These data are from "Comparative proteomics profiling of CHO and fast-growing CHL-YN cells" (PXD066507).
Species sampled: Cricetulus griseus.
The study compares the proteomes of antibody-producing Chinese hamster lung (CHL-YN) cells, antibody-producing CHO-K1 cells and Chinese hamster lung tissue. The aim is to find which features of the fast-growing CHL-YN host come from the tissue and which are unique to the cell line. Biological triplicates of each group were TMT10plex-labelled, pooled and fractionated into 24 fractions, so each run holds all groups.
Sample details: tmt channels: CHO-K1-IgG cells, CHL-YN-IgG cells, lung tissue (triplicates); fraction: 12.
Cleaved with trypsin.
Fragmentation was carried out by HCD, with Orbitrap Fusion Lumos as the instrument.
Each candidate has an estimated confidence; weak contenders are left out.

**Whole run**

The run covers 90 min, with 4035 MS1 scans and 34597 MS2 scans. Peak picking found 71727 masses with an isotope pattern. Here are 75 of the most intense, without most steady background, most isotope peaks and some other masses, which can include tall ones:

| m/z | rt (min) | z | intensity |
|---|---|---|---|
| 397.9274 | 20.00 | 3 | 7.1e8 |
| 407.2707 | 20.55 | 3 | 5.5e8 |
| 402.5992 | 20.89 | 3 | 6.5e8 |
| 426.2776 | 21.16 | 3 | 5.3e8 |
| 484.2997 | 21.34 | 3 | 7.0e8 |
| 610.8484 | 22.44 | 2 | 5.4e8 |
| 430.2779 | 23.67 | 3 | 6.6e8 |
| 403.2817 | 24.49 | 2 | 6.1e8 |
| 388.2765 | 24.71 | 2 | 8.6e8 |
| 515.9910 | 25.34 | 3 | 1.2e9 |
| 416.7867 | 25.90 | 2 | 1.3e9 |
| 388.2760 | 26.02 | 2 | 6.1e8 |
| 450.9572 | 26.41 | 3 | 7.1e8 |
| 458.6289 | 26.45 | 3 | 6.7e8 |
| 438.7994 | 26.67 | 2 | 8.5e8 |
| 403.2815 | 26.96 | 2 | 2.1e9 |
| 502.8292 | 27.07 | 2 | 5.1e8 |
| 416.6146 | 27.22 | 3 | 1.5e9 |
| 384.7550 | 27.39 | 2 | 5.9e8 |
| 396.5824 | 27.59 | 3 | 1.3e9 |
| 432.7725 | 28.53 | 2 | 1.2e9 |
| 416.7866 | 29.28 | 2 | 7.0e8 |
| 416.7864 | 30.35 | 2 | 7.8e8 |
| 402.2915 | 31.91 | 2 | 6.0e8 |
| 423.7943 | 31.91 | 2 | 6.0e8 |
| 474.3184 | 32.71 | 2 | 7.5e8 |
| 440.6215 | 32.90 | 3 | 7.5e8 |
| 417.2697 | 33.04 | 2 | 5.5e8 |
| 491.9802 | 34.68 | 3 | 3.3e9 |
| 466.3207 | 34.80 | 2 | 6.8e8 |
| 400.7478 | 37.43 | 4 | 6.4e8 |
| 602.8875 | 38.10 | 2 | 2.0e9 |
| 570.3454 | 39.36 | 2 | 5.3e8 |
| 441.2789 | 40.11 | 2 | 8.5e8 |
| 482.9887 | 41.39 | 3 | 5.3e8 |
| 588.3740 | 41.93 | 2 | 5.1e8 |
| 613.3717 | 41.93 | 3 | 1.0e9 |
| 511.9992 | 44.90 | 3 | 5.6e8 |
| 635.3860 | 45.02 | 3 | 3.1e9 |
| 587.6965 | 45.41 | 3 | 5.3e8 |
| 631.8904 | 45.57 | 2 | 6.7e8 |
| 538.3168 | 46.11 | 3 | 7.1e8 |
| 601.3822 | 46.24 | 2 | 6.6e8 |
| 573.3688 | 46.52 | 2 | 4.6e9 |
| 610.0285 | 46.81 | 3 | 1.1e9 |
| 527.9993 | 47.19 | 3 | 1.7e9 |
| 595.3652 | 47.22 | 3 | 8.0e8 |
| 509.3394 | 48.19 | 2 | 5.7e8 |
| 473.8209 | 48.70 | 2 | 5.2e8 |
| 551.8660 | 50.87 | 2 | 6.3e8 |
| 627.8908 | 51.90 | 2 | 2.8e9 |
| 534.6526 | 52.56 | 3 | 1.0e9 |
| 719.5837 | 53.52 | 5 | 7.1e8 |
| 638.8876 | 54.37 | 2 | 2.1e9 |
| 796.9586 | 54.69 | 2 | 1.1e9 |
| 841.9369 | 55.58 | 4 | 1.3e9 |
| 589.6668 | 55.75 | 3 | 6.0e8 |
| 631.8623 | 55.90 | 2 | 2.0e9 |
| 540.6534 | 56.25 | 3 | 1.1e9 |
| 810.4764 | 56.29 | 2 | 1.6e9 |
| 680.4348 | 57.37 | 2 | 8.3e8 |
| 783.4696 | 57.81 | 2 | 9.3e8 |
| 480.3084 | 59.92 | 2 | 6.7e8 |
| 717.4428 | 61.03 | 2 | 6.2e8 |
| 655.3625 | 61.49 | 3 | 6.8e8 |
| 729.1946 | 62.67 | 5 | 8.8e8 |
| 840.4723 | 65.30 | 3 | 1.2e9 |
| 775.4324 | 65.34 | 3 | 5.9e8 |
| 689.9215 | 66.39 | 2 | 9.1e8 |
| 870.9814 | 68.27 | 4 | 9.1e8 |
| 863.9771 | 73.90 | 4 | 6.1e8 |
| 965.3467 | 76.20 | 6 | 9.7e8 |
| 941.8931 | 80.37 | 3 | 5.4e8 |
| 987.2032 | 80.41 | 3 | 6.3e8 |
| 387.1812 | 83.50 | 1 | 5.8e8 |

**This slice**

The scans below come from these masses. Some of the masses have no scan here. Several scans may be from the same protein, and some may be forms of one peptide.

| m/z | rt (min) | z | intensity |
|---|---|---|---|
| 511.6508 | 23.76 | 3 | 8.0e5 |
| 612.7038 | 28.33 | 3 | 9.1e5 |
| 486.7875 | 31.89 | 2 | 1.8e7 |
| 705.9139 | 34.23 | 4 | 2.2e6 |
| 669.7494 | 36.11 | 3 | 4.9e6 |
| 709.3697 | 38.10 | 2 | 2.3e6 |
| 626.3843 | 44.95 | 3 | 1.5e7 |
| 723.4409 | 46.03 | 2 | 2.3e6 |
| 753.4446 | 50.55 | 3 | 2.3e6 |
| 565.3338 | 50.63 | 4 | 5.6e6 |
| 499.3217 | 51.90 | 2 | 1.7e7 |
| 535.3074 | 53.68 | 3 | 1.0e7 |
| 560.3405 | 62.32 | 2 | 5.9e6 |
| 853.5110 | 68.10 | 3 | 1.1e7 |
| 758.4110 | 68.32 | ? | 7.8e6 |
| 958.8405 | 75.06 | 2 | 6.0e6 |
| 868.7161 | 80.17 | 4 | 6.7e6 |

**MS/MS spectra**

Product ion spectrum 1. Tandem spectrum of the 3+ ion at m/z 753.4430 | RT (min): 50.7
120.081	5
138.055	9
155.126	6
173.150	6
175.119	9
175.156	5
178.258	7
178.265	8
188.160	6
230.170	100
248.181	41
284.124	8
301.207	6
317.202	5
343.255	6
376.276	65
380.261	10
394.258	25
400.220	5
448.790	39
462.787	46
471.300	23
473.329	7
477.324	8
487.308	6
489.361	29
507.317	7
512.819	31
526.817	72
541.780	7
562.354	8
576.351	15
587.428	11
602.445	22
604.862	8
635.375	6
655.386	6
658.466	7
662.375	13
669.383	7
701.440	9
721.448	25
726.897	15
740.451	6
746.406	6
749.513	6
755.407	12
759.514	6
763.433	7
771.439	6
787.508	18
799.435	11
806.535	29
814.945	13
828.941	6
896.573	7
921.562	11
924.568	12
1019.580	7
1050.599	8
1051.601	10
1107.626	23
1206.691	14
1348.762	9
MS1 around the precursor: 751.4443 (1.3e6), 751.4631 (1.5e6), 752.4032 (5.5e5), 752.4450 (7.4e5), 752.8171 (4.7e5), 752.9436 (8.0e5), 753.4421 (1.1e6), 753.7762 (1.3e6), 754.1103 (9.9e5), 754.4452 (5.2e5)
Match: (+229.16)-K(+229.16)AEHQVGEDGFLLK(+229.16) (99%)
Source protein: Signal transducer and activator of transcription (LOC100755571, G3HLW8)
Peak labels:
120.081	5	imm. F
138.055	9	?
155.126	6	?
173.150	6	?
175.119	9	?
175.156	5	?
178.258	7	?
178.265	8	?
188.160	6	?
230.170	100	intact tag
248.181	41	?
284.124	8	?
301.207	6	?
317.202	5	?
343.255	6	?
376.276	65	y1
380.261	10	?
394.258	25	b3^2
400.220	5	?
448.790	39	?
462.787	46	b4^2
471.300	23	?
473.329	7	?
477.324	8	?
487.308	6	?
489.361	29	y2
507.317	7	?
512.819	31	?
526.817	72	b5^2
541.780	7	?
562.354	8	?
576.351	15	b6^2
587.428	11	b1
602.445	22	y3
604.862	8	b7^2
635.375	6	?
655.386	6	?
658.466	7	b2
662.375	13	?
669.383	7	b8^2
701.440	9	?
721.448	25	?
726.897	15	b9^2
740.451	6	?
746.406	6	b10-H2O^2
749.513	6	y4
755.407	12	b10^2
759.514	6	a3
763.433	7	?
771.439	6	?
787.508	18	b3
799.435	11	?
806.535	29	y5
814.945	13	?
828.941	6	b11^2
896.573	7	a4
921.562	11	y6
924.568	12	b4
1019.580	7	?
1050.599	8	y7
1051.601	10	y7 13C
1107.626	23	y8
1206.691	14	y9
1348.762	9	?

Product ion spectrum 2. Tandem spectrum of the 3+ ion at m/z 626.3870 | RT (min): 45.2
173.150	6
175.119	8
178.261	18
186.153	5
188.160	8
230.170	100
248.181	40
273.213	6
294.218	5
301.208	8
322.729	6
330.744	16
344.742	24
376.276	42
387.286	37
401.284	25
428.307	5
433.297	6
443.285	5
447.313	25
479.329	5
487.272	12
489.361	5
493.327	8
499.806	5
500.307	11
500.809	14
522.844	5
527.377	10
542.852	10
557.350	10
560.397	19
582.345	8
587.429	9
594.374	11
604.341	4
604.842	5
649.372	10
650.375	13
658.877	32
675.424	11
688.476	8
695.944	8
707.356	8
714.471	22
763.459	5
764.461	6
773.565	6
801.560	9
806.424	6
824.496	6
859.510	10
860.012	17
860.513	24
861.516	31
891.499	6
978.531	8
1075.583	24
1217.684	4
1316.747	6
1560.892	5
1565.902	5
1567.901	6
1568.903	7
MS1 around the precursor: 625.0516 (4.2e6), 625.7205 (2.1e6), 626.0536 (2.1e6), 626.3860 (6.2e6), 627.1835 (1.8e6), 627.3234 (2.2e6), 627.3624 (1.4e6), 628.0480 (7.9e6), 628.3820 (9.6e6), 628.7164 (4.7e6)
Match: (+229.16)-AADGYVK(+229.16)PQIK(+229.16) (90%)
Source protein: a variant or close relative of Signal transducer and activator of transcription (LOC100755571, G3HLW8)
Peak labels:
173.150	6	?
175.119	8	?
178.261	18	?
186.153	5	?
188.160	8	?
230.170	100	intact tag
248.181	40	?
273.213	6	a1
294.218	5	?
301.208	8	b1
322.729	6	?
330.744	16	?
344.742	24	?
376.276	42	y1
387.286	37	?
401.284	25	?
428.307	5	?
433.297	6	?
443.285	5	?
447.313	25	?
479.329	5	?
487.272	12	b3
489.361	5	y2
493.327	8	?
499.806	5	?
500.307	11	?
500.809	14	?
522.844	5	?
527.377	10	?
542.852	10	?
557.350	10	?
560.397	19	?
582.345	8	b7^2
587.429	9	?
594.374	11	?
604.341	4	?
604.842	5	?
649.372	10	?
650.375	13	?
658.877	32	?
675.424	11	?
688.476	8	?
695.944	8	y8^2
707.356	8	b5
714.471	22	y4
763.459	5	?
764.461	6	?
773.565	6	?
801.560	9	?
806.424	6	b6
824.496	6	?
859.510	10	?
860.012	17	?
860.513	24	?
861.516	31	?
891.499	6	?
978.531	8	?
1075.583	24	?
1217.684	4	?
1316.747	6	?
1560.892	5	?
1565.902	5	?
1567.901	6	?
1568.903	7	?
Looks chimeric with: (+229.16)-K(+229.16)TLPSSEDLAK(+229.16)/3 at m/z 626.05, with 447.31 is y2, 560.40 is y3, 675.42 is y4, 688.48 is b2, 801.56 is b3, 891.50 is y6, 978.53 is y7, 1075.58 is y8, 1316.75 is b8

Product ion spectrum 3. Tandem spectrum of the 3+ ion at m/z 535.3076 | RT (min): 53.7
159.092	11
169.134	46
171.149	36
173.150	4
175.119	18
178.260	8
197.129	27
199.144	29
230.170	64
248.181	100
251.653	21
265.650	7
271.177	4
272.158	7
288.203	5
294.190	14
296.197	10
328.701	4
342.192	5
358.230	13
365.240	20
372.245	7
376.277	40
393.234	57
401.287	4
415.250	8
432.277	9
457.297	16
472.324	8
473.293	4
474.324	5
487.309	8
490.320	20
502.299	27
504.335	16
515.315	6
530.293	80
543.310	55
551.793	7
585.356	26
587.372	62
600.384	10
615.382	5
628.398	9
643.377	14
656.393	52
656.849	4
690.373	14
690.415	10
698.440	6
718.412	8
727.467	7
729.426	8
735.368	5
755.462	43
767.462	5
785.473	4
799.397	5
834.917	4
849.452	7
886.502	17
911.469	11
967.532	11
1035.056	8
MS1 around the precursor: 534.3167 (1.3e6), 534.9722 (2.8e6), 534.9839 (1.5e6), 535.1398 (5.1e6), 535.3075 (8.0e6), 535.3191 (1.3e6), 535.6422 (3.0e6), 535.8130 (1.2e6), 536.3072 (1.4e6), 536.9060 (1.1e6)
Match: (+229.16)-GQQLVMMPNK(+229.16) (99%)
Source protein: G1 to S phase transition 1 (Gspt1, A0A8C2QF63)
Peak labels:
159.092	11	?
169.134	46	?
171.149	36	?
173.150	4	?
175.119	18	?
178.260	8	?
197.129	27	?
199.144	29	?
230.170	64	intact tag
248.181	100	?
251.653	21	?
265.650	7	?
271.177	4	?
272.158	7	?
288.203	5	?
294.190	14	y3^2
296.197	10	?
328.701	4	?
342.192	5	?
358.230	13	?
365.240	20	?
372.245	7	?
376.277	40	y1
393.234	57	?
401.287	4	?
415.250	8	b2
432.277	9	?
457.297	16	?
472.324	8	?
473.293	4	y2-NH3
474.324	5	?
487.309	8	?
490.320	20	y2
502.299	27	?
504.335	16	?
515.315	6	a3
530.293	80	?
543.310	55	b3
551.793	7	?
585.356	26	?
587.372	62	y3
600.384	10	?
615.382	5	?
628.398	9	a4
643.377	14	?
656.393	52	b4
656.849	4	?
690.373	14	?
690.415	10	?
698.440	6	?
718.412	8	y4
727.467	7	a5
729.426	8	?
735.368	5	?
755.462	43	b5
767.462	5	?
785.473	4	?
799.397	5	?
834.917	4	?
849.452	7	y5
886.502	17	b6
911.469	11	?
967.532	11	?
1035.056	8	?

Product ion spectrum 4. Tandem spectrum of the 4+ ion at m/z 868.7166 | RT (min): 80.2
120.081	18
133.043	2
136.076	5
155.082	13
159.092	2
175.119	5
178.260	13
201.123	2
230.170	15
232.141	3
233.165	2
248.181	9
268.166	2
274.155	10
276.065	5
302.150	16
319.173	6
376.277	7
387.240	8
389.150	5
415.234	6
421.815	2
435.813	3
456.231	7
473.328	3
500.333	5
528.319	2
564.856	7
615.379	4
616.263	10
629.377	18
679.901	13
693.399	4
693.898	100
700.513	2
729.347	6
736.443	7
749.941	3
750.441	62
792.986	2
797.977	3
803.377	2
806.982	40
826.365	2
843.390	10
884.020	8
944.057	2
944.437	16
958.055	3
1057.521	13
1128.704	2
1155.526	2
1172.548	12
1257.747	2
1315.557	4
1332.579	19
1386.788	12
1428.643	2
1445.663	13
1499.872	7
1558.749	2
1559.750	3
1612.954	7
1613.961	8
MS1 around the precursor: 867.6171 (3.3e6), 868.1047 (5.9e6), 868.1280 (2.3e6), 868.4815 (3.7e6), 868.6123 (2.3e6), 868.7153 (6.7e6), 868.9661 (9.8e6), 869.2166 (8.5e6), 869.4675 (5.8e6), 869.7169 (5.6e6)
Match: (+229.16)-LK(+229.16)GIEEEEILPGFILC(+57.02)DLTNLC(+57.02)HSGR (99%)
Source protein: G1 to S phase transition 1 (Gspt1, A0A8C2QF63)
Peak labels:
120.081	18	imm. F
133.043	2	imm. C(cam)
136.076	5	?
155.082	13	internal-PG
159.092	2	?
175.119	5	y1
178.260	13	?
201.123	2	?
230.170	15	intact tag
232.141	3	y2
233.165	2	?
248.181	9	?
268.166	2	internal-LPG
274.155	10	?
276.065	5	internal-C(+57.02)D
302.150	16	internal-PGF
319.173	6	y3
376.277	7	?
387.240	8	?
389.150	5	internal-LC(+57.02)D
415.234	6	internal-LPGF
421.815	2	?
435.813	3	b4^2
456.231	7	y4
473.328	3	?
500.333	5	b5^2
528.319	2	internal-PGFIL
564.856	7	b6^2
615.379	4	?
616.263	10	y5
629.377	18	b7^2
679.901	13	?
693.399	4	?
693.898	100	b8^2
700.513	2	b2
729.347	6	y6
736.443	7	?
749.941	3	?
750.441	62	b9^2
792.986	2	?
797.977	3	b10-H2O^2
803.377	2	?
806.982	40	b10^2
826.365	2	y7-NH3
843.390	10	y7
884.020	8	b12^2
944.057	2	?
944.437	16	y8
958.055	3	?
1057.521	13	y9
1128.704	2	b6
1155.526	2	y10-NH3
1172.548	12	y10
1257.747	2	b7
1315.557	4	y11-NH3
1332.579	19	y11
1386.788	12	b8
1428.643	2	y12-NH3
1445.663	13	y12
1499.872	7	b9
1558.749	2	y13
1559.750	3	y13 13C
1612.954	7	b10
1613.961	8	b10 13C

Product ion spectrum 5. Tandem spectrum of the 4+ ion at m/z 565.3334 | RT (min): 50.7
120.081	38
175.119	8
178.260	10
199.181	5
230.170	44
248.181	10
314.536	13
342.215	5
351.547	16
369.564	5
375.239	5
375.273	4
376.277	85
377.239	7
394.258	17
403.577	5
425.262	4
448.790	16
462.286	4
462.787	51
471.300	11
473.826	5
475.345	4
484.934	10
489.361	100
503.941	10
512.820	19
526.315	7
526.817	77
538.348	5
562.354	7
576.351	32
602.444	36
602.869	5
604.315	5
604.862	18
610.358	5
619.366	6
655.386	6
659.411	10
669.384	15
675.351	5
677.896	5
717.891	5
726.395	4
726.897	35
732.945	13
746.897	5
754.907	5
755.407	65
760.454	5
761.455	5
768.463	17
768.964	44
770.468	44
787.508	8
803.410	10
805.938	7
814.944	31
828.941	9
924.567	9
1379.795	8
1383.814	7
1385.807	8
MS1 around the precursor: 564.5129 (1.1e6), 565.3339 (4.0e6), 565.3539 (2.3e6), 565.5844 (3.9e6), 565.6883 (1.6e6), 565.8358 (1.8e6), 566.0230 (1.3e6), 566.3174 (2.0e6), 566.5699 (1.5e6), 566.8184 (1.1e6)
The same neutral mass as scan 1, in a different charge state and at about the same time. Shared peaks include that scan's b7^2, b8^2, b9^2, b10^2, b11^2, y1, y2 and y3.
Match: (+229.16)-K(+229.16)AEHQVGEDGFLLK(+229.16) (99%)
Source protein: Signal transducer and activator of transcription (LOC100755571, G3HLW8)
Peak labels:
120.081	38	imm. F
175.119	8	?
178.260	10	?
199.181	5	?
230.170	44	intact tag
248.181	10	?
314.536	13	?
342.215	5	?
351.547	16	b5^3
369.564	5	?
375.239	5	?
375.273	4	?
376.277	85	y1
377.239	7	?
394.258	17	b3^2
403.577	5	b7^3
425.262	4	?
448.790	16	?
462.286	4	?
462.787	51	b4^2
471.300	11	?
473.826	5	?
475.345	4	?
484.934	10	b9^3
489.361	100	y2
503.941	10	b10^3
512.820	19	?
526.315	7	?
526.817	77	b5^2
538.348	5	?
562.354	7	?
576.351	32	b6^2
602.444	36	y3
602.869	5	?
604.315	5	?
604.862	18	b7^2
610.358	5	?
619.366	6	?
655.386	6	?
659.411	10	?
669.384	15	b8^2
675.351	5	?
677.896	5	?
717.891	5	b9-H2O^2
726.395	4	?
726.897	35	b9^2
732.945	13	?
746.897	5	b10-NH3^2
754.907	5	?
755.407	65	b10^2
760.454	5	?
761.455	5	?
768.463	17	?
768.964	44	?
770.468	44	?
787.508	8	b3
803.410	10	?
805.938	7	?
814.944	31	?
828.941	9	b11^2
924.567	9	b4
1379.795	8	?
1383.814	7	?
1385.807	8	?

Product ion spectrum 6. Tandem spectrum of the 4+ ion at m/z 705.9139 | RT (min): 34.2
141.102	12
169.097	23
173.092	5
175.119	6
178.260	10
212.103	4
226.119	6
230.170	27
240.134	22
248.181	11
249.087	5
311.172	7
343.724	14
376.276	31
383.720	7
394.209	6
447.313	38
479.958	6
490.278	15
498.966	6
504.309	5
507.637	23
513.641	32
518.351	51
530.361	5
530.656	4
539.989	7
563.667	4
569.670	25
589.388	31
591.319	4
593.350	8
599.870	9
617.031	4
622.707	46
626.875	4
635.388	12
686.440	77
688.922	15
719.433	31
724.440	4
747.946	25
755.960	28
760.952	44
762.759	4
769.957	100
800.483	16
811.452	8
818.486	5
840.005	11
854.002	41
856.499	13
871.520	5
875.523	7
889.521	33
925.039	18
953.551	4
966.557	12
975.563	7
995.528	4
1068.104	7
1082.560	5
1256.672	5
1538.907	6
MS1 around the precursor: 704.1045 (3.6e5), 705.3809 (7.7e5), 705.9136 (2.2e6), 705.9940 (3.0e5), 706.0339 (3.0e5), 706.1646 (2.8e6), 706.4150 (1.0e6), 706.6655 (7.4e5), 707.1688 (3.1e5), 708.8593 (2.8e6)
Match: (+229.16)-K(+229.16)AARPSEAPATPAAATANPAAAK(+229.16) (99%)
Source protein: Nucleolar MIF4G domain-containing protein 1 (A0A8C2MMT3)
Peak labels:
141.102	12	internal-AP-CO
169.097	23	internal-AP
173.092	5	internal-AT
175.119	6	?
178.260	10	?
212.103	4	internal-NP
226.119	6	?
230.170	27	intact tag
240.134	22	internal-APA
248.181	11	?
249.087	5	?
311.172	7	internal-PAAA
343.724	14	y5^2
376.276	31	y1
383.720	7	?
394.209	6	?
447.313	38	y2
479.958	6	b10^3
490.278	15	?
498.966	6	?
504.309	5	?
507.637	23	?
513.641	32	b11^3
518.351	51	y3
530.361	5	?
530.656	4	?
539.989	7	?
563.667	4	?
569.670	25	b13^3
589.388	31	y4
591.319	4	?
593.350	8	?
599.870	9	b7^2
617.031	4	b15^3
622.707	46	?
626.875	4	b8-NH3^2
635.388	12	b8^2
686.440	77	y5
688.922	15	?
719.433	31	b10^2
724.440	4	?
747.946	25	?
755.960	28	?
760.952	44	b11-H2O^2
762.759	4	?
769.957	100	b11^2
800.483	16	y6
811.452	8	?
818.486	5	b12^2
840.005	11	?
854.002	41	b13^2
856.499	13	?
871.520	5	y7
875.523	7	?
889.521	33	b14^2
925.039	18	b15^2
953.551	4	?
966.557	12	b16-H2O^2
975.563	7	b16^2
995.528	4	?
1068.104	7	b18^2
1082.560	5	?
1256.672	5	?
1538.907	6	b11

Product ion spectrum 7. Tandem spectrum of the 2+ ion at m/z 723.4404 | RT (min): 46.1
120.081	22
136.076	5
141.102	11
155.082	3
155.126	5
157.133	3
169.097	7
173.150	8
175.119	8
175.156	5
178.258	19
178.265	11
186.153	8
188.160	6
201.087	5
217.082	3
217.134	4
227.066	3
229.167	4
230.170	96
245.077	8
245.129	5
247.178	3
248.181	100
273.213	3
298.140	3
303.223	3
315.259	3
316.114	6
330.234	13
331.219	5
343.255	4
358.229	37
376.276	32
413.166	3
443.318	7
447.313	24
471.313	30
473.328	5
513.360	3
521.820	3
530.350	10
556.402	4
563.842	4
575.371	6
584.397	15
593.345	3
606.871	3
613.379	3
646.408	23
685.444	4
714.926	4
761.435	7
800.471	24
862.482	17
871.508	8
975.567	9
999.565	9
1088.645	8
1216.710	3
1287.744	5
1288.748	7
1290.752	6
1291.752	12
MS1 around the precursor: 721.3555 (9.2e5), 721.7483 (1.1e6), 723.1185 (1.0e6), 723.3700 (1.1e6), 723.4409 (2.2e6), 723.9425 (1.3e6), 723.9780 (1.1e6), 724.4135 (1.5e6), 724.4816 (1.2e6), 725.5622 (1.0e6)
Match: (+229.16)-QLITDAQAK(+229.16) (99%)
Source protein: Nucleolar MIF4G domain-containing protein 1 (A0A8C2MMT3)
Peak labels:
120.081	22	?
136.076	5	?
141.102	11	?
155.082	3	?
155.126	5	?
157.133	3	?
169.097	7	?
173.150	8	?
175.119	8	?
175.156	5	?
178.258	19	?
178.265	11	?
186.153	8	?
188.160	6	?
201.087	5	?
217.082	3	?
217.134	4	?
227.066	3	?
229.167	4	?
230.170	96	intact tag
245.077	8	?
245.129	5	?
247.178	3	?
248.181	100	?
273.213	3	?
298.140	3	?
303.223	3	?
315.259	3	?
316.114	6	?
330.234	13	a1
331.219	5	?
343.255	4	?
358.229	37	b1
376.276	32	y1
413.166	3	?
443.318	7	a2
447.313	24	y2
471.313	30	b2
473.328	5	?
513.360	3	?
521.820	3	?
530.350	10	?
556.402	4	a3
563.842	4	?
575.371	6	y3
584.397	15	b3
593.345	3	?
606.871	3	?
613.379	3	?
646.408	23	y4
685.444	4	b4
714.926	4	precursor-NH3^2
761.435	7	y5
800.471	24	b5
862.482	17	y6
871.508	8	b6
975.567	9	y7
999.565	9	b7
1088.645	8	y8
1216.710	3	?
1287.744	5	?
1288.748	7	?
1290.752	6	?
1291.752	12	?

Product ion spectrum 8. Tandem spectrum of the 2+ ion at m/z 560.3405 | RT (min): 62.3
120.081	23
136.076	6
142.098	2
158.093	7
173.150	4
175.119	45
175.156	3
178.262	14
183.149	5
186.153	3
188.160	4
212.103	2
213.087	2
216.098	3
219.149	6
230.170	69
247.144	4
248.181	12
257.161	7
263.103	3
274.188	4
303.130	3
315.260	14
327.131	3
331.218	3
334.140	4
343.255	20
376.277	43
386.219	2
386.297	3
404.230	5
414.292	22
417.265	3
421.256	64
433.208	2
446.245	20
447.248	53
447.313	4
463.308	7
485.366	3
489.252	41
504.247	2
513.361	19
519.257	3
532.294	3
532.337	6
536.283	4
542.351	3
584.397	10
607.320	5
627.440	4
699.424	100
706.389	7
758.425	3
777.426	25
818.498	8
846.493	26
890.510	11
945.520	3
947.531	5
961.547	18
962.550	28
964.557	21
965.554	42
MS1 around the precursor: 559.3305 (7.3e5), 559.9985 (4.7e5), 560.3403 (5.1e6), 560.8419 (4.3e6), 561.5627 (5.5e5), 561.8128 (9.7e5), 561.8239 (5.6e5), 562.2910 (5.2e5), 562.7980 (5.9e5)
Match: (+229.16)-LAVADFVR (99%)
Source protein: Nucleolar MIF4G domain-containing protein 1 (A0A8C2MMT3)
Peak labels:
120.081	23	imm. F
136.076	6	?
142.098	2	?
158.093	7	y1-NH3
173.150	4	?
175.119	45	y1
175.156	3	?
178.262	14	?
183.149	5	?
186.153	3	?
188.160	4	?
212.103	2	?
213.087	2	?
216.098	3	?
219.149	6	internal-FV-CO
230.170	69	intact tag
247.144	4	internal-FV
248.181	12	?
257.161	7	y2-NH3
263.103	3	internal-DF
274.188	4	y2
303.130	3	?
315.260	14	a1
327.131	3	?
331.218	3	?
334.140	4	internal-ADF
343.255	20	b1
376.277	43	?
386.219	2	?
386.297	3	a2
404.230	5	y3-NH3
414.292	22	b2
417.265	3	?
421.256	64	y3
433.208	2	internal-VADF
446.245	20	?
447.248	53	?
447.313	4	?
463.308	7	?
485.366	3	a3
489.252	41	?
504.247	2	?
513.361	19	b3
519.257	3	y4-NH3
532.294	3	?
532.337	6	?
536.283	4	y4
542.351	3	?
584.397	10	b4
607.320	5	y5
627.440	4	?
699.424	100	b5
706.389	7	y6
758.425	3	?
777.426	25	y7
818.498	8	a6
846.493	26	b6
890.510	11	?
945.520	3	?
947.531	5	?
961.547	18	?
962.550	28	?
964.557	21	?
965.554	42	?

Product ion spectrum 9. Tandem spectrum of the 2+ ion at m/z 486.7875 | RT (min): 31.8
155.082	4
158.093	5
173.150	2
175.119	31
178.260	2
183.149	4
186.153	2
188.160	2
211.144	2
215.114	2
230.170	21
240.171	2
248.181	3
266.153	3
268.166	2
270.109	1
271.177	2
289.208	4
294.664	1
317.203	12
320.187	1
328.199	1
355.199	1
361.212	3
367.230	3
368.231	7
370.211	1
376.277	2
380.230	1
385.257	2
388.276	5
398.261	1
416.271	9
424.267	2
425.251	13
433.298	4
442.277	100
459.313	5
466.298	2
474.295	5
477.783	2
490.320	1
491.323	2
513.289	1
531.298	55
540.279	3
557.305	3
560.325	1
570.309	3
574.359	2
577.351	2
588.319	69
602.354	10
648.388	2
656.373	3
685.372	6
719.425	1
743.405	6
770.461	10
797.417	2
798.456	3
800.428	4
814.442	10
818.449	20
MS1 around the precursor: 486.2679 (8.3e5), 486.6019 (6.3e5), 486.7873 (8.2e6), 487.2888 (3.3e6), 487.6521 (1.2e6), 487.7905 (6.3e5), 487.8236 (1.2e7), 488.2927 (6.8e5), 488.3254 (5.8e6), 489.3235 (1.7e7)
Match: (+229.16)-SVDGPIR (99%)
Source protein: G1 to S phase transition 1 (Gspt1, A0A8C2QF63)
Peak labels:
155.082	4	internal-GP
158.093	5	y1-NH3
173.150	2	?
175.119	31	y1
178.260	2	?
183.149	4	internal-PI-CO
186.153	2	?
188.160	2	?
211.144	2	internal-PI
215.114	2	?
230.170	21	intact tag
240.171	2	?
248.181	3	?
266.153	3	?
268.166	2	internal-GPI
270.109	1	internal-DGP
271.177	2	y2-NH3
289.208	4	a1
294.664	1	?
317.203	12	b1
320.187	1	?
328.199	1	?
355.199	1	?
361.212	3	?
367.230	3	?
368.231	7	y3-NH3
370.211	1	?
376.277	2	?
380.230	1	?
385.257	2	y3
388.276	5	a2
398.261	1	b2-H2O
416.271	9	b2
424.267	2	y4-H2O
425.251	13	y4-NH3
433.298	4	?
442.277	100	y4
459.313	5	?
466.298	2	?
474.295	5	?
477.783	2	precursor-H2O^2
490.320	1	?
491.323	2	?
513.289	1	b3-H2O
531.298	55	b3
540.279	3	y5-NH3
557.305	3	y5
560.325	1	a4
570.309	3	b4-H2O
574.359	2	?
577.351	2	?
588.319	69	b4
602.354	10	?
648.388	2	?
656.373	3	y6
685.372	6	b5
719.425	1	?
743.405	6	?
770.461	10	a6
797.417	2	?
798.456	3	b6
800.428	4	?
814.442	10	?
818.449	20	?
Looks chimeric with: (+229.16)-MLQHAASNK(+229.16)/3 at m/z 486.62, with 376.28 is y1, 474.30 is b2, 490.32 is y2, 577.35 is y3, 602.35 is b3, 648.39 is y4, 719.43 is y5

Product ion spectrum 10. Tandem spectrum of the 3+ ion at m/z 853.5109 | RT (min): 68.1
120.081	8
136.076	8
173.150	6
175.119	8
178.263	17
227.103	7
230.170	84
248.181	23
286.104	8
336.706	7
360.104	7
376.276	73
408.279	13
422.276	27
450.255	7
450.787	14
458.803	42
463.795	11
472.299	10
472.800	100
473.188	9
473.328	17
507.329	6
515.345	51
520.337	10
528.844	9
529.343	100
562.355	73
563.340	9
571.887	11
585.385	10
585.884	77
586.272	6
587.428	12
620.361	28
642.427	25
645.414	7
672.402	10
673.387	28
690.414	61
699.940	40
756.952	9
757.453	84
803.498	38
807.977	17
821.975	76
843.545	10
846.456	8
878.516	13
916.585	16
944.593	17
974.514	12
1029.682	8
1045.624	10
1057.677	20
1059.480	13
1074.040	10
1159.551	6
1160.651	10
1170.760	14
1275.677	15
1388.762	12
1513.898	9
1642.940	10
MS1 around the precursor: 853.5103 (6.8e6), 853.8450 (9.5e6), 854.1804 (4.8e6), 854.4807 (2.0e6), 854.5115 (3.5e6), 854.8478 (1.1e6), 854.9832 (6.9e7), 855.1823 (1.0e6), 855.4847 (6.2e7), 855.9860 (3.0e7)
Match: (+229.16)-K(+229.16)QQTIILDDELIQWK(+229.16) (99%)
Source protein: Signal transducer and activator of transcription (LOC100755571, G3HLW8)
Peak labels:
120.081	8	?
136.076	8	?
173.150	6	?
175.119	8	?
178.263	17	?
227.103	7	?
230.170	84	intact tag
248.181	23	?
286.104	8	?
336.706	7	?
360.104	7	internal-DDE
376.276	73	y1
408.279	13	?
422.276	27	b3^2
450.255	7	?
450.787	14	?
458.803	42	?
463.795	11	b4-H2O^2
472.299	10	?
472.800	100	b4^2
473.188	9	internal-LDDE
473.328	17	?
507.329	6	?
515.345	51	?
520.337	10	b5-H2O^2
528.844	9	?
529.343	100	b5^2
562.355	73	y2
563.340	9	?
571.887	11	?
585.385	10	?
585.884	77	b6^2
586.272	6	?
587.428	12	b1
620.361	28	?
642.427	25	b7^2
645.414	7	?
672.402	10	y3-H2O
673.387	28	y3-NH3
690.414	61	y3
699.940	40	b8^2
756.952	9	?
757.453	84	b9^2
803.498	38	y4
807.977	17	?
821.975	76	b10^2
843.545	10	b3
846.456	8	?
878.516	13	b11^2
916.585	16	y5
944.593	17	b4
974.514	12	?
1029.682	8	a5
1045.624	10	y6
1057.677	20	b5
1059.480	13	?
1074.040	10	?
1159.551	6	?
1160.651	10	y7
1170.760	14	b6
1275.677	15	y8
1388.762	12	y9
1513.898	9	b9
1642.940	10	b10

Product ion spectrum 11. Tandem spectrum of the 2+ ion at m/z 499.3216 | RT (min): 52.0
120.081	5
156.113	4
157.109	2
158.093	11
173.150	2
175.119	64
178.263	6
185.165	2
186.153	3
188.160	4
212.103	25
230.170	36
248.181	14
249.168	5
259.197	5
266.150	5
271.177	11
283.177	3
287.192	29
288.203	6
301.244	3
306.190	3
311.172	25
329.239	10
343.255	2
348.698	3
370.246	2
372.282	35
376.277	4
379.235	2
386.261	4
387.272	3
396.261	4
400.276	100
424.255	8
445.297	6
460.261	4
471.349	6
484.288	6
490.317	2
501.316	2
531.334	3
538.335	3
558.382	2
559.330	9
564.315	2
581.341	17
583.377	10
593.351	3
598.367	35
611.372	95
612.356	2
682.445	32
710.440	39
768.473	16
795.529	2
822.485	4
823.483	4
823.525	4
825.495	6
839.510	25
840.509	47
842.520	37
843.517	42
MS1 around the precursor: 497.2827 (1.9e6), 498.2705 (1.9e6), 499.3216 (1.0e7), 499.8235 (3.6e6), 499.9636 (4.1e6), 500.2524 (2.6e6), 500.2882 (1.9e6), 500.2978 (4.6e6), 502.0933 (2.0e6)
Match: (+229.16)-GIPNVLR (99%)
Source protein: Cytochrome b-c1 complex subunit 8 (LOC100763175, A0A3L7GN27)
Peak labels:
120.081	5	?
156.113	4	?
157.109	2	y1-H2O
158.093	11	y1-NH3
173.150	2	?
175.119	64	y1
178.263	6	?
185.165	2	?
186.153	3	?
188.160	4	?
212.103	25	internal-PN
230.170	36	intact tag
248.181	14	?
249.168	5	?
259.197	5	a1
266.150	5	?
271.177	11	y2-NH3
283.177	3	?
287.192	29	b1
288.203	6	y2
301.244	3	?
306.190	3	?
311.172	25	internal-PNV
329.239	10	?
343.255	2	?
348.698	3	?
370.246	2	y3-NH3
372.282	35	a2
376.277	4	?
379.235	2	?
386.261	4	?
387.272	3	y3
396.261	4	?
400.276	100	b2
424.255	8	internal-IPNV
445.297	6	?
460.261	4	?
471.349	6	?
484.288	6	y4-NH3
490.317	2	precursor-H2O^2
501.316	2	y4
531.334	3	?
538.335	3	?
558.382	2	?
559.330	9	?
564.315	2	?
581.341	17	y5-NH3
583.377	10	a4
593.351	3	?
598.367	35	y5
611.372	95	b4
612.356	2	?
682.445	32	a5
710.440	39	b5
768.473	16	?
795.529	2	a6
822.485	4	?
823.483	4	?
823.525	4	b6
825.495	6	?
839.510	25	?
840.509	47	?
842.520	37	?
843.517	42	?

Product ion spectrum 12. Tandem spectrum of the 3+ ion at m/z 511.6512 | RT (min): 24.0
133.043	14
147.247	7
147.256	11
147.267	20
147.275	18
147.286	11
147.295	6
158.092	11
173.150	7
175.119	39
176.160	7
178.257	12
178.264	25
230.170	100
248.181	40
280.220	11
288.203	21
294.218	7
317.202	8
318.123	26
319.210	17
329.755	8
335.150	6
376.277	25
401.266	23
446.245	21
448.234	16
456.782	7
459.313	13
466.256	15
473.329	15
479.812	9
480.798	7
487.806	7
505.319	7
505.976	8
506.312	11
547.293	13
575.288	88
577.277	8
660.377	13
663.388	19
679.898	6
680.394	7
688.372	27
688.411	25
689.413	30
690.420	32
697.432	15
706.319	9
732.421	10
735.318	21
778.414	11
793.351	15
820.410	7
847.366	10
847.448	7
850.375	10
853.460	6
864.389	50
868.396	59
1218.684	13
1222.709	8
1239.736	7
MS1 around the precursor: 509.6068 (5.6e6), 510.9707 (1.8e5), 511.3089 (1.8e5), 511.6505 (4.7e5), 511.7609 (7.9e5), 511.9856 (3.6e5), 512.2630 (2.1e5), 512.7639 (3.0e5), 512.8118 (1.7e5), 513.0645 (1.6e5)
Match: (+229.16)-K(+229.16)VDNNQK(+229.16) (90%)
Source protein: ATP-binding cassette, sub-family C member 3 (A0A8C2QFF0)
Peak labels:
133.043	14	?
147.247	7	?
147.256	11	?
147.267	20	?
147.275	18	?
147.286	11	?
147.295	6	?
158.092	11	?
173.150	7	?
175.119	39	?
176.160	7	?
178.257	12	?
178.264	25	?
230.170	100	intact tag
248.181	40	?
280.220	11	?
288.203	21	?
294.218	7	b1^2
317.202	8	?
318.123	26	?
319.210	17	?
329.755	8	?
335.150	6	?
376.277	25	y1
401.266	23	b3^2
446.245	21	?
448.234	16	?
456.782	7	?
459.313	13	?
466.256	15	?
473.329	15	?
479.812	9	?
480.798	7	?
487.806	7	?
505.319	7	?
505.976	8	precursor-NH3^3
506.312	11	precursor-NH3^3 13C
547.293	13	?
575.288	88	?
577.277	8	?
660.377	13	?
663.388	19	?
679.898	6	?
680.394	7	?
688.372	27	?
688.411	25	?
689.413	30	?
690.420	32	?
697.432	15	?
706.319	9	?
732.421	10	y4
735.318	21	?
778.414	11	?
793.351	15	?
820.410	7	?
847.366	10	?
847.448	7	y5
850.375	10	?
853.460	6	?
864.389	50	?
868.396	59	?
1218.684	13	?
1222.709	8	?
1239.736	7	?

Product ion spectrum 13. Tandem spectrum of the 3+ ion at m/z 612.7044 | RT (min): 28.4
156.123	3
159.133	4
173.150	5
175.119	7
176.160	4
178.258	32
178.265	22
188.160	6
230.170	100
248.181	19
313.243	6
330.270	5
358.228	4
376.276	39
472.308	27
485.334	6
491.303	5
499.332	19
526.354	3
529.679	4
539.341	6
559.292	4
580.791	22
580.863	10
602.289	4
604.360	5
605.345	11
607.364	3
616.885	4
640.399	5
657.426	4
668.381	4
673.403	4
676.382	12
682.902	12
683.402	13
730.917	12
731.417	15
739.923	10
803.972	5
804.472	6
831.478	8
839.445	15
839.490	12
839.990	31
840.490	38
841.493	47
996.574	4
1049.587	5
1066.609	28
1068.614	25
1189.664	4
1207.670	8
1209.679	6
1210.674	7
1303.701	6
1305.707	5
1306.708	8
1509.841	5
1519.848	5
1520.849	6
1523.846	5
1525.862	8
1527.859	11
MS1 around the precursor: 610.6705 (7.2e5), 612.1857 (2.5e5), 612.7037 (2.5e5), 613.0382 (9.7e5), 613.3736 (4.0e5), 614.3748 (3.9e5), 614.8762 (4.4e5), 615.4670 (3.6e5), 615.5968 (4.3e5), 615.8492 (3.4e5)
Match: K(+229.16)NPAK(+229.16)YANDK(+229.16) (90%); or (+229.16)-KNPAK(+229.16)YANDK(+229.16) (5%)
Source protein: Cytochrome b-c1 complex subunit 8 (LOC100763175, A0A3L7GN27)
Peak labels (first sequence):
156.123	3	?
159.133	4	?
173.150	5	?
175.119	7	?
176.160	4	?
178.258	32	?
178.265	22	?
188.160	6	?
230.170	100	intact tag
248.181	19	?
313.243	6	?
330.270	5	a1
358.228	4	?
376.276	39	y1
472.308	27	b2
485.334	6	?
491.303	5	y2
499.332	19	b5^2
526.354	3	internal-PAK(+229.16)
529.679	4	?
539.341	6	?
559.292	4	?
580.791	22	?
580.863	10	b6^2
602.289	4	?
604.360	5	?
605.345	11	y3
607.364	3	?
616.885	4	?
640.399	5	b4
657.426	4	?
668.381	4	?
673.403	4	b8^2
676.382	12	y4
682.902	12	y8^2
683.402	13	y8^2 13C
730.917	12	b9^2
731.417	15	b9^2 13C
739.923	10	y9^2
803.972	5	?
804.472	6	?
831.478	8	?
839.445	15	y5
839.490	12	?
839.990	31	?
840.490	38	?
841.493	47	?
996.574	4	?
1049.587	5	?
1066.609	28	?
1068.614	25	?
1189.664	4	?
1207.670	8	?
1209.679	6	?
1210.674	7	?
1303.701	6	?
1305.707	5	?
1306.708	8	?
1509.841	5	?
1519.848	5	?
1520.849	6	?
1523.846	5	?
1525.862	8	?
1527.859	11	?

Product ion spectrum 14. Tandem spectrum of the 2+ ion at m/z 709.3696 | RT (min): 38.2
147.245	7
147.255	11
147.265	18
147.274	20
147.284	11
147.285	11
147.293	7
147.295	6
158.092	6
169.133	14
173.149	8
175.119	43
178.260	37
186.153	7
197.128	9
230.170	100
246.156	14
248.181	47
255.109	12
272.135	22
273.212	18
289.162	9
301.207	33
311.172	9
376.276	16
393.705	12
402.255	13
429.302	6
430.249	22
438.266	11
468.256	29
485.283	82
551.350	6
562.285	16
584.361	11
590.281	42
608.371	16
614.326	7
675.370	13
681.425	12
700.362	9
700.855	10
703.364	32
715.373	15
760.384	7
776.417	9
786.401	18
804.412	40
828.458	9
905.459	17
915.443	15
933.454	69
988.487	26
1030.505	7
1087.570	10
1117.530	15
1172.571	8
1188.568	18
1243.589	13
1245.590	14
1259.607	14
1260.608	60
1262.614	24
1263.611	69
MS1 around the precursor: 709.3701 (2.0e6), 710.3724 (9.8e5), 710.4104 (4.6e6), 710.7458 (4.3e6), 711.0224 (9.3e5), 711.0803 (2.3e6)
Match: (+229.16)-ALDGIEC(+57.02)ASPR (60%); or something else (40%)
Source protein: TM2 domain-containing protein 2 (Tm2d2, G3H1K7), if the peptide is right
Peak labels:
147.245	7	?
147.255	11	?
147.265	18	?
147.274	20	?
147.284	11	?
147.285	11	?
147.293	7	?
147.295	6	?
158.092	6	y1-NH3
169.133	14	?
173.149	8	?
175.119	43	y1
178.260	37	?
186.153	7	?
197.128	9	?
230.170	100	intact tag
246.156	14	?
248.181	47	?
255.109	12	?
272.135	22	?
273.212	18	a1
289.162	9	?
301.207	33	b1
311.172	9	?
376.276	16	?
393.705	12	?
402.255	13	?
429.302	6	?
430.249	22	y4
438.266	11	?
468.256	29	?
485.283	82	?
551.350	6	?
562.285	16	?
584.361	11	?
590.281	42	y5
608.371	16	?
614.326	7	?
675.370	13	?
681.425	12	b5-H2O
700.362	9	precursor-H2O^2
700.855	10	precursor-NH3^2
703.364	32	?
715.373	15	?
760.384	7	?
776.417	9	?
786.401	18	?
804.412	40	?
828.458	9	b6
905.459	17	?
915.443	15	?
933.454	69	?
988.487	26	b7
1030.505	7	?
1087.570	10	?
1117.530	15	y10
1172.571	8	?
1188.568	18	?
1243.589	13	?
1245.590	14	?
1259.607	14	?
1260.608	60	?
1262.614	24	?
1263.611	69	?

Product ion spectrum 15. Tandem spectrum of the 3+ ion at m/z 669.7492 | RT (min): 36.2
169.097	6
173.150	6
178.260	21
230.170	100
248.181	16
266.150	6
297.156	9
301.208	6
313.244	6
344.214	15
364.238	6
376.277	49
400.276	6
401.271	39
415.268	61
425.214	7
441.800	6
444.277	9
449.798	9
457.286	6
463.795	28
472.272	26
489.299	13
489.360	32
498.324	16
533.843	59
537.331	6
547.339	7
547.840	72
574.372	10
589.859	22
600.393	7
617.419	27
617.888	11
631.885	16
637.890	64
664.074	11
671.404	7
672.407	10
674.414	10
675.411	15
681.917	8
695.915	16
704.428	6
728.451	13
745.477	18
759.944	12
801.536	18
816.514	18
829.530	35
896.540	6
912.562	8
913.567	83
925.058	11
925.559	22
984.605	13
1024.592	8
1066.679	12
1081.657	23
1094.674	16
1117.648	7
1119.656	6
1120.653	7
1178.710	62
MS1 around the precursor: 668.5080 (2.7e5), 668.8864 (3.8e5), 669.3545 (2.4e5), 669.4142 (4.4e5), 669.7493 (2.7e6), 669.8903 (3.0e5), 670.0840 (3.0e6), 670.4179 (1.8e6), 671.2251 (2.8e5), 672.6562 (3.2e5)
Match: (+229.16)-NQK(+229.16)PPAPAQQLK(+229.16) (99%)
Source protein: GDT1 family protein (Tmem165, A0A061IQM4)
Peak labels:
169.097	6	internal-PA
173.150	6	?
178.260	21	?
230.170	100	intact tag
248.181	16	?
266.150	6	internal-PPA
297.156	9	internal-PAQ
301.208	6	?
313.244	6	?
344.214	15	b1
364.238	6	?
376.277	49	y1
400.276	6	?
401.271	39	?
415.268	61	b3^2
425.214	7	internal-PAQQ
441.800	6	?
444.277	9	a2
449.798	9	?
457.286	6	y6^2
463.795	28	b4^2
472.272	26	b2
489.299	13	?
489.360	32	y2
498.324	16	?
533.843	59	?
537.331	6	?
547.339	7	?
547.840	72	b6^2
574.372	10	?
589.859	22	y9^2
600.393	7	y3-NH3
617.419	27	y3
617.888	11	?
631.885	16	b8^2
637.890	64	?
664.074	11	precursor-NH3^3
671.404	7	?
672.407	10	?
674.414	10	?
675.411	15	?
681.917	8	?
695.915	16	b9^2
704.428	6	?
728.451	13	y4-NH3
745.477	18	y4
759.944	12	b10^2
801.536	18	a3
816.514	18	y5
829.530	35	b3
896.540	6	y6-NH3
912.562	8	?
913.567	83	y6
925.058	11	?
925.559	22	?
984.605	13	y7
1024.592	8	?
1066.679	12	a6
1081.657	23	y8
1094.674	16	b6
1117.648	7	?
1119.656	6	?
1120.653	7	?
1178.710	62	y9

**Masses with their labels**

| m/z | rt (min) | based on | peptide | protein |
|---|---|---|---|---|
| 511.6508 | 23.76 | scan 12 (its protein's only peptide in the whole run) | (+229.16)-K(+229.16)VDNNQK(+229.16) | ATP-binding cassette, sub-family C member 3 (A0A8C2QFF0) (rests on one peptide) |
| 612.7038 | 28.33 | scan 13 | K(+229.16)NPAK(+229.16)YANDK(+229.16) (site uncertain) | Cytochrome b-c1 complex subunit 8 (A0A3L7GN27) |
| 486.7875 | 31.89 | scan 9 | (+229.16)-SVDGPIR | Gspt1 |
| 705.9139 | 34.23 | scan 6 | (+229.16)-K(+229.16)AARPSEAPATPAAATANPAAAK(+229.16) | Nucleolar MIF4G domain-containing protein 1 (A0A8C2MMT3) |
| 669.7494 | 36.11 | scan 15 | (+229.16)-NQK(+229.16)PPAPAQQLK(+229.16) | Tmem165 |
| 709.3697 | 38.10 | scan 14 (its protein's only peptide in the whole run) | (+229.16)-ALDGIEC(+57.02)ASPR (uncertain) | Tm2d2, if the peptide is right (rests on one peptide) |
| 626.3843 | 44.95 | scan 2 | (+229.16)-AADGYVK(+229.16)PQIK(+229.16) | a variant or close relative of Signal transducer and activator of transcription (G3HLW8) |
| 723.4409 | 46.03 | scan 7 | (+229.16)-QLITDAQAK(+229.16) | Nucleolar MIF4G domain-containing protein 1 (A0A8C2MMT3) |
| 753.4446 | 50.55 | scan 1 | (+229.16)-K(+229.16)AEHQVGEDGFLLK(+229.16) | Signal transducer and activator of transcription (G3HLW8) |
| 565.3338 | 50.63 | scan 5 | (+229.16)-K(+229.16)AEHQVGEDGFLLK(+229.16) | Signal transducer and activator of transcription (G3HLW8) |
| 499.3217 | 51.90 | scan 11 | (+229.16)-GIPNVLR | Cytochrome b-c1 complex subunit 8 (A0A3L7GN27) |
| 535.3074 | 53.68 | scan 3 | (+229.16)-GQQLVMMPNK(+229.16) | Gspt1 |
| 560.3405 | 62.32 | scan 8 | (+229.16)-LAVADFVR | Nucleolar MIF4G domain-containing protein 1 (A0A8C2MMT3) |
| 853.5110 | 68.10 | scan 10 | (+229.16)-K(+229.16)QQTIILDDELIQWK(+229.16) | Signal transducer and activator of transcription (G3HLW8) |
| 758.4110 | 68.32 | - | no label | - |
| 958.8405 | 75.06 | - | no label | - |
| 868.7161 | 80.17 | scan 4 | (+229.16)-LK(+229.16)GIEEEEILPGFILC(+57.02)DLTNLC(+57.02)HSGR | Gspt1 |

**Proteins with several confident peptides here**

- Scans 1, 2, 5 and 10: 3 peptides of Signal transducer and activator of transcription (LOC100755571, G3HLW8) or of its close relatives.
- Scans 3, 4 and 9: 3 peptides of G1 to S phase transition 1 (Gspt1, A0A8C2QF63). These scans cover residues 431-437, 463-472 and 500-525 of its 633 residues.
- Scans 6, 7 and 8: 3 peptides of Nucleolar MIF4G domain-containing protein 1 (A0A8C2MMT3). These scans cover residues 38-45, 105-127 and 518-526 of its 855 residues.
- Scans 11 and 13: 2 peptides of Cytochrome b-c1 complex subunit 8 (LOC100763175, A0A3L7GN27). These scans cover residues 34-40 and 73-82 of its 82 residues.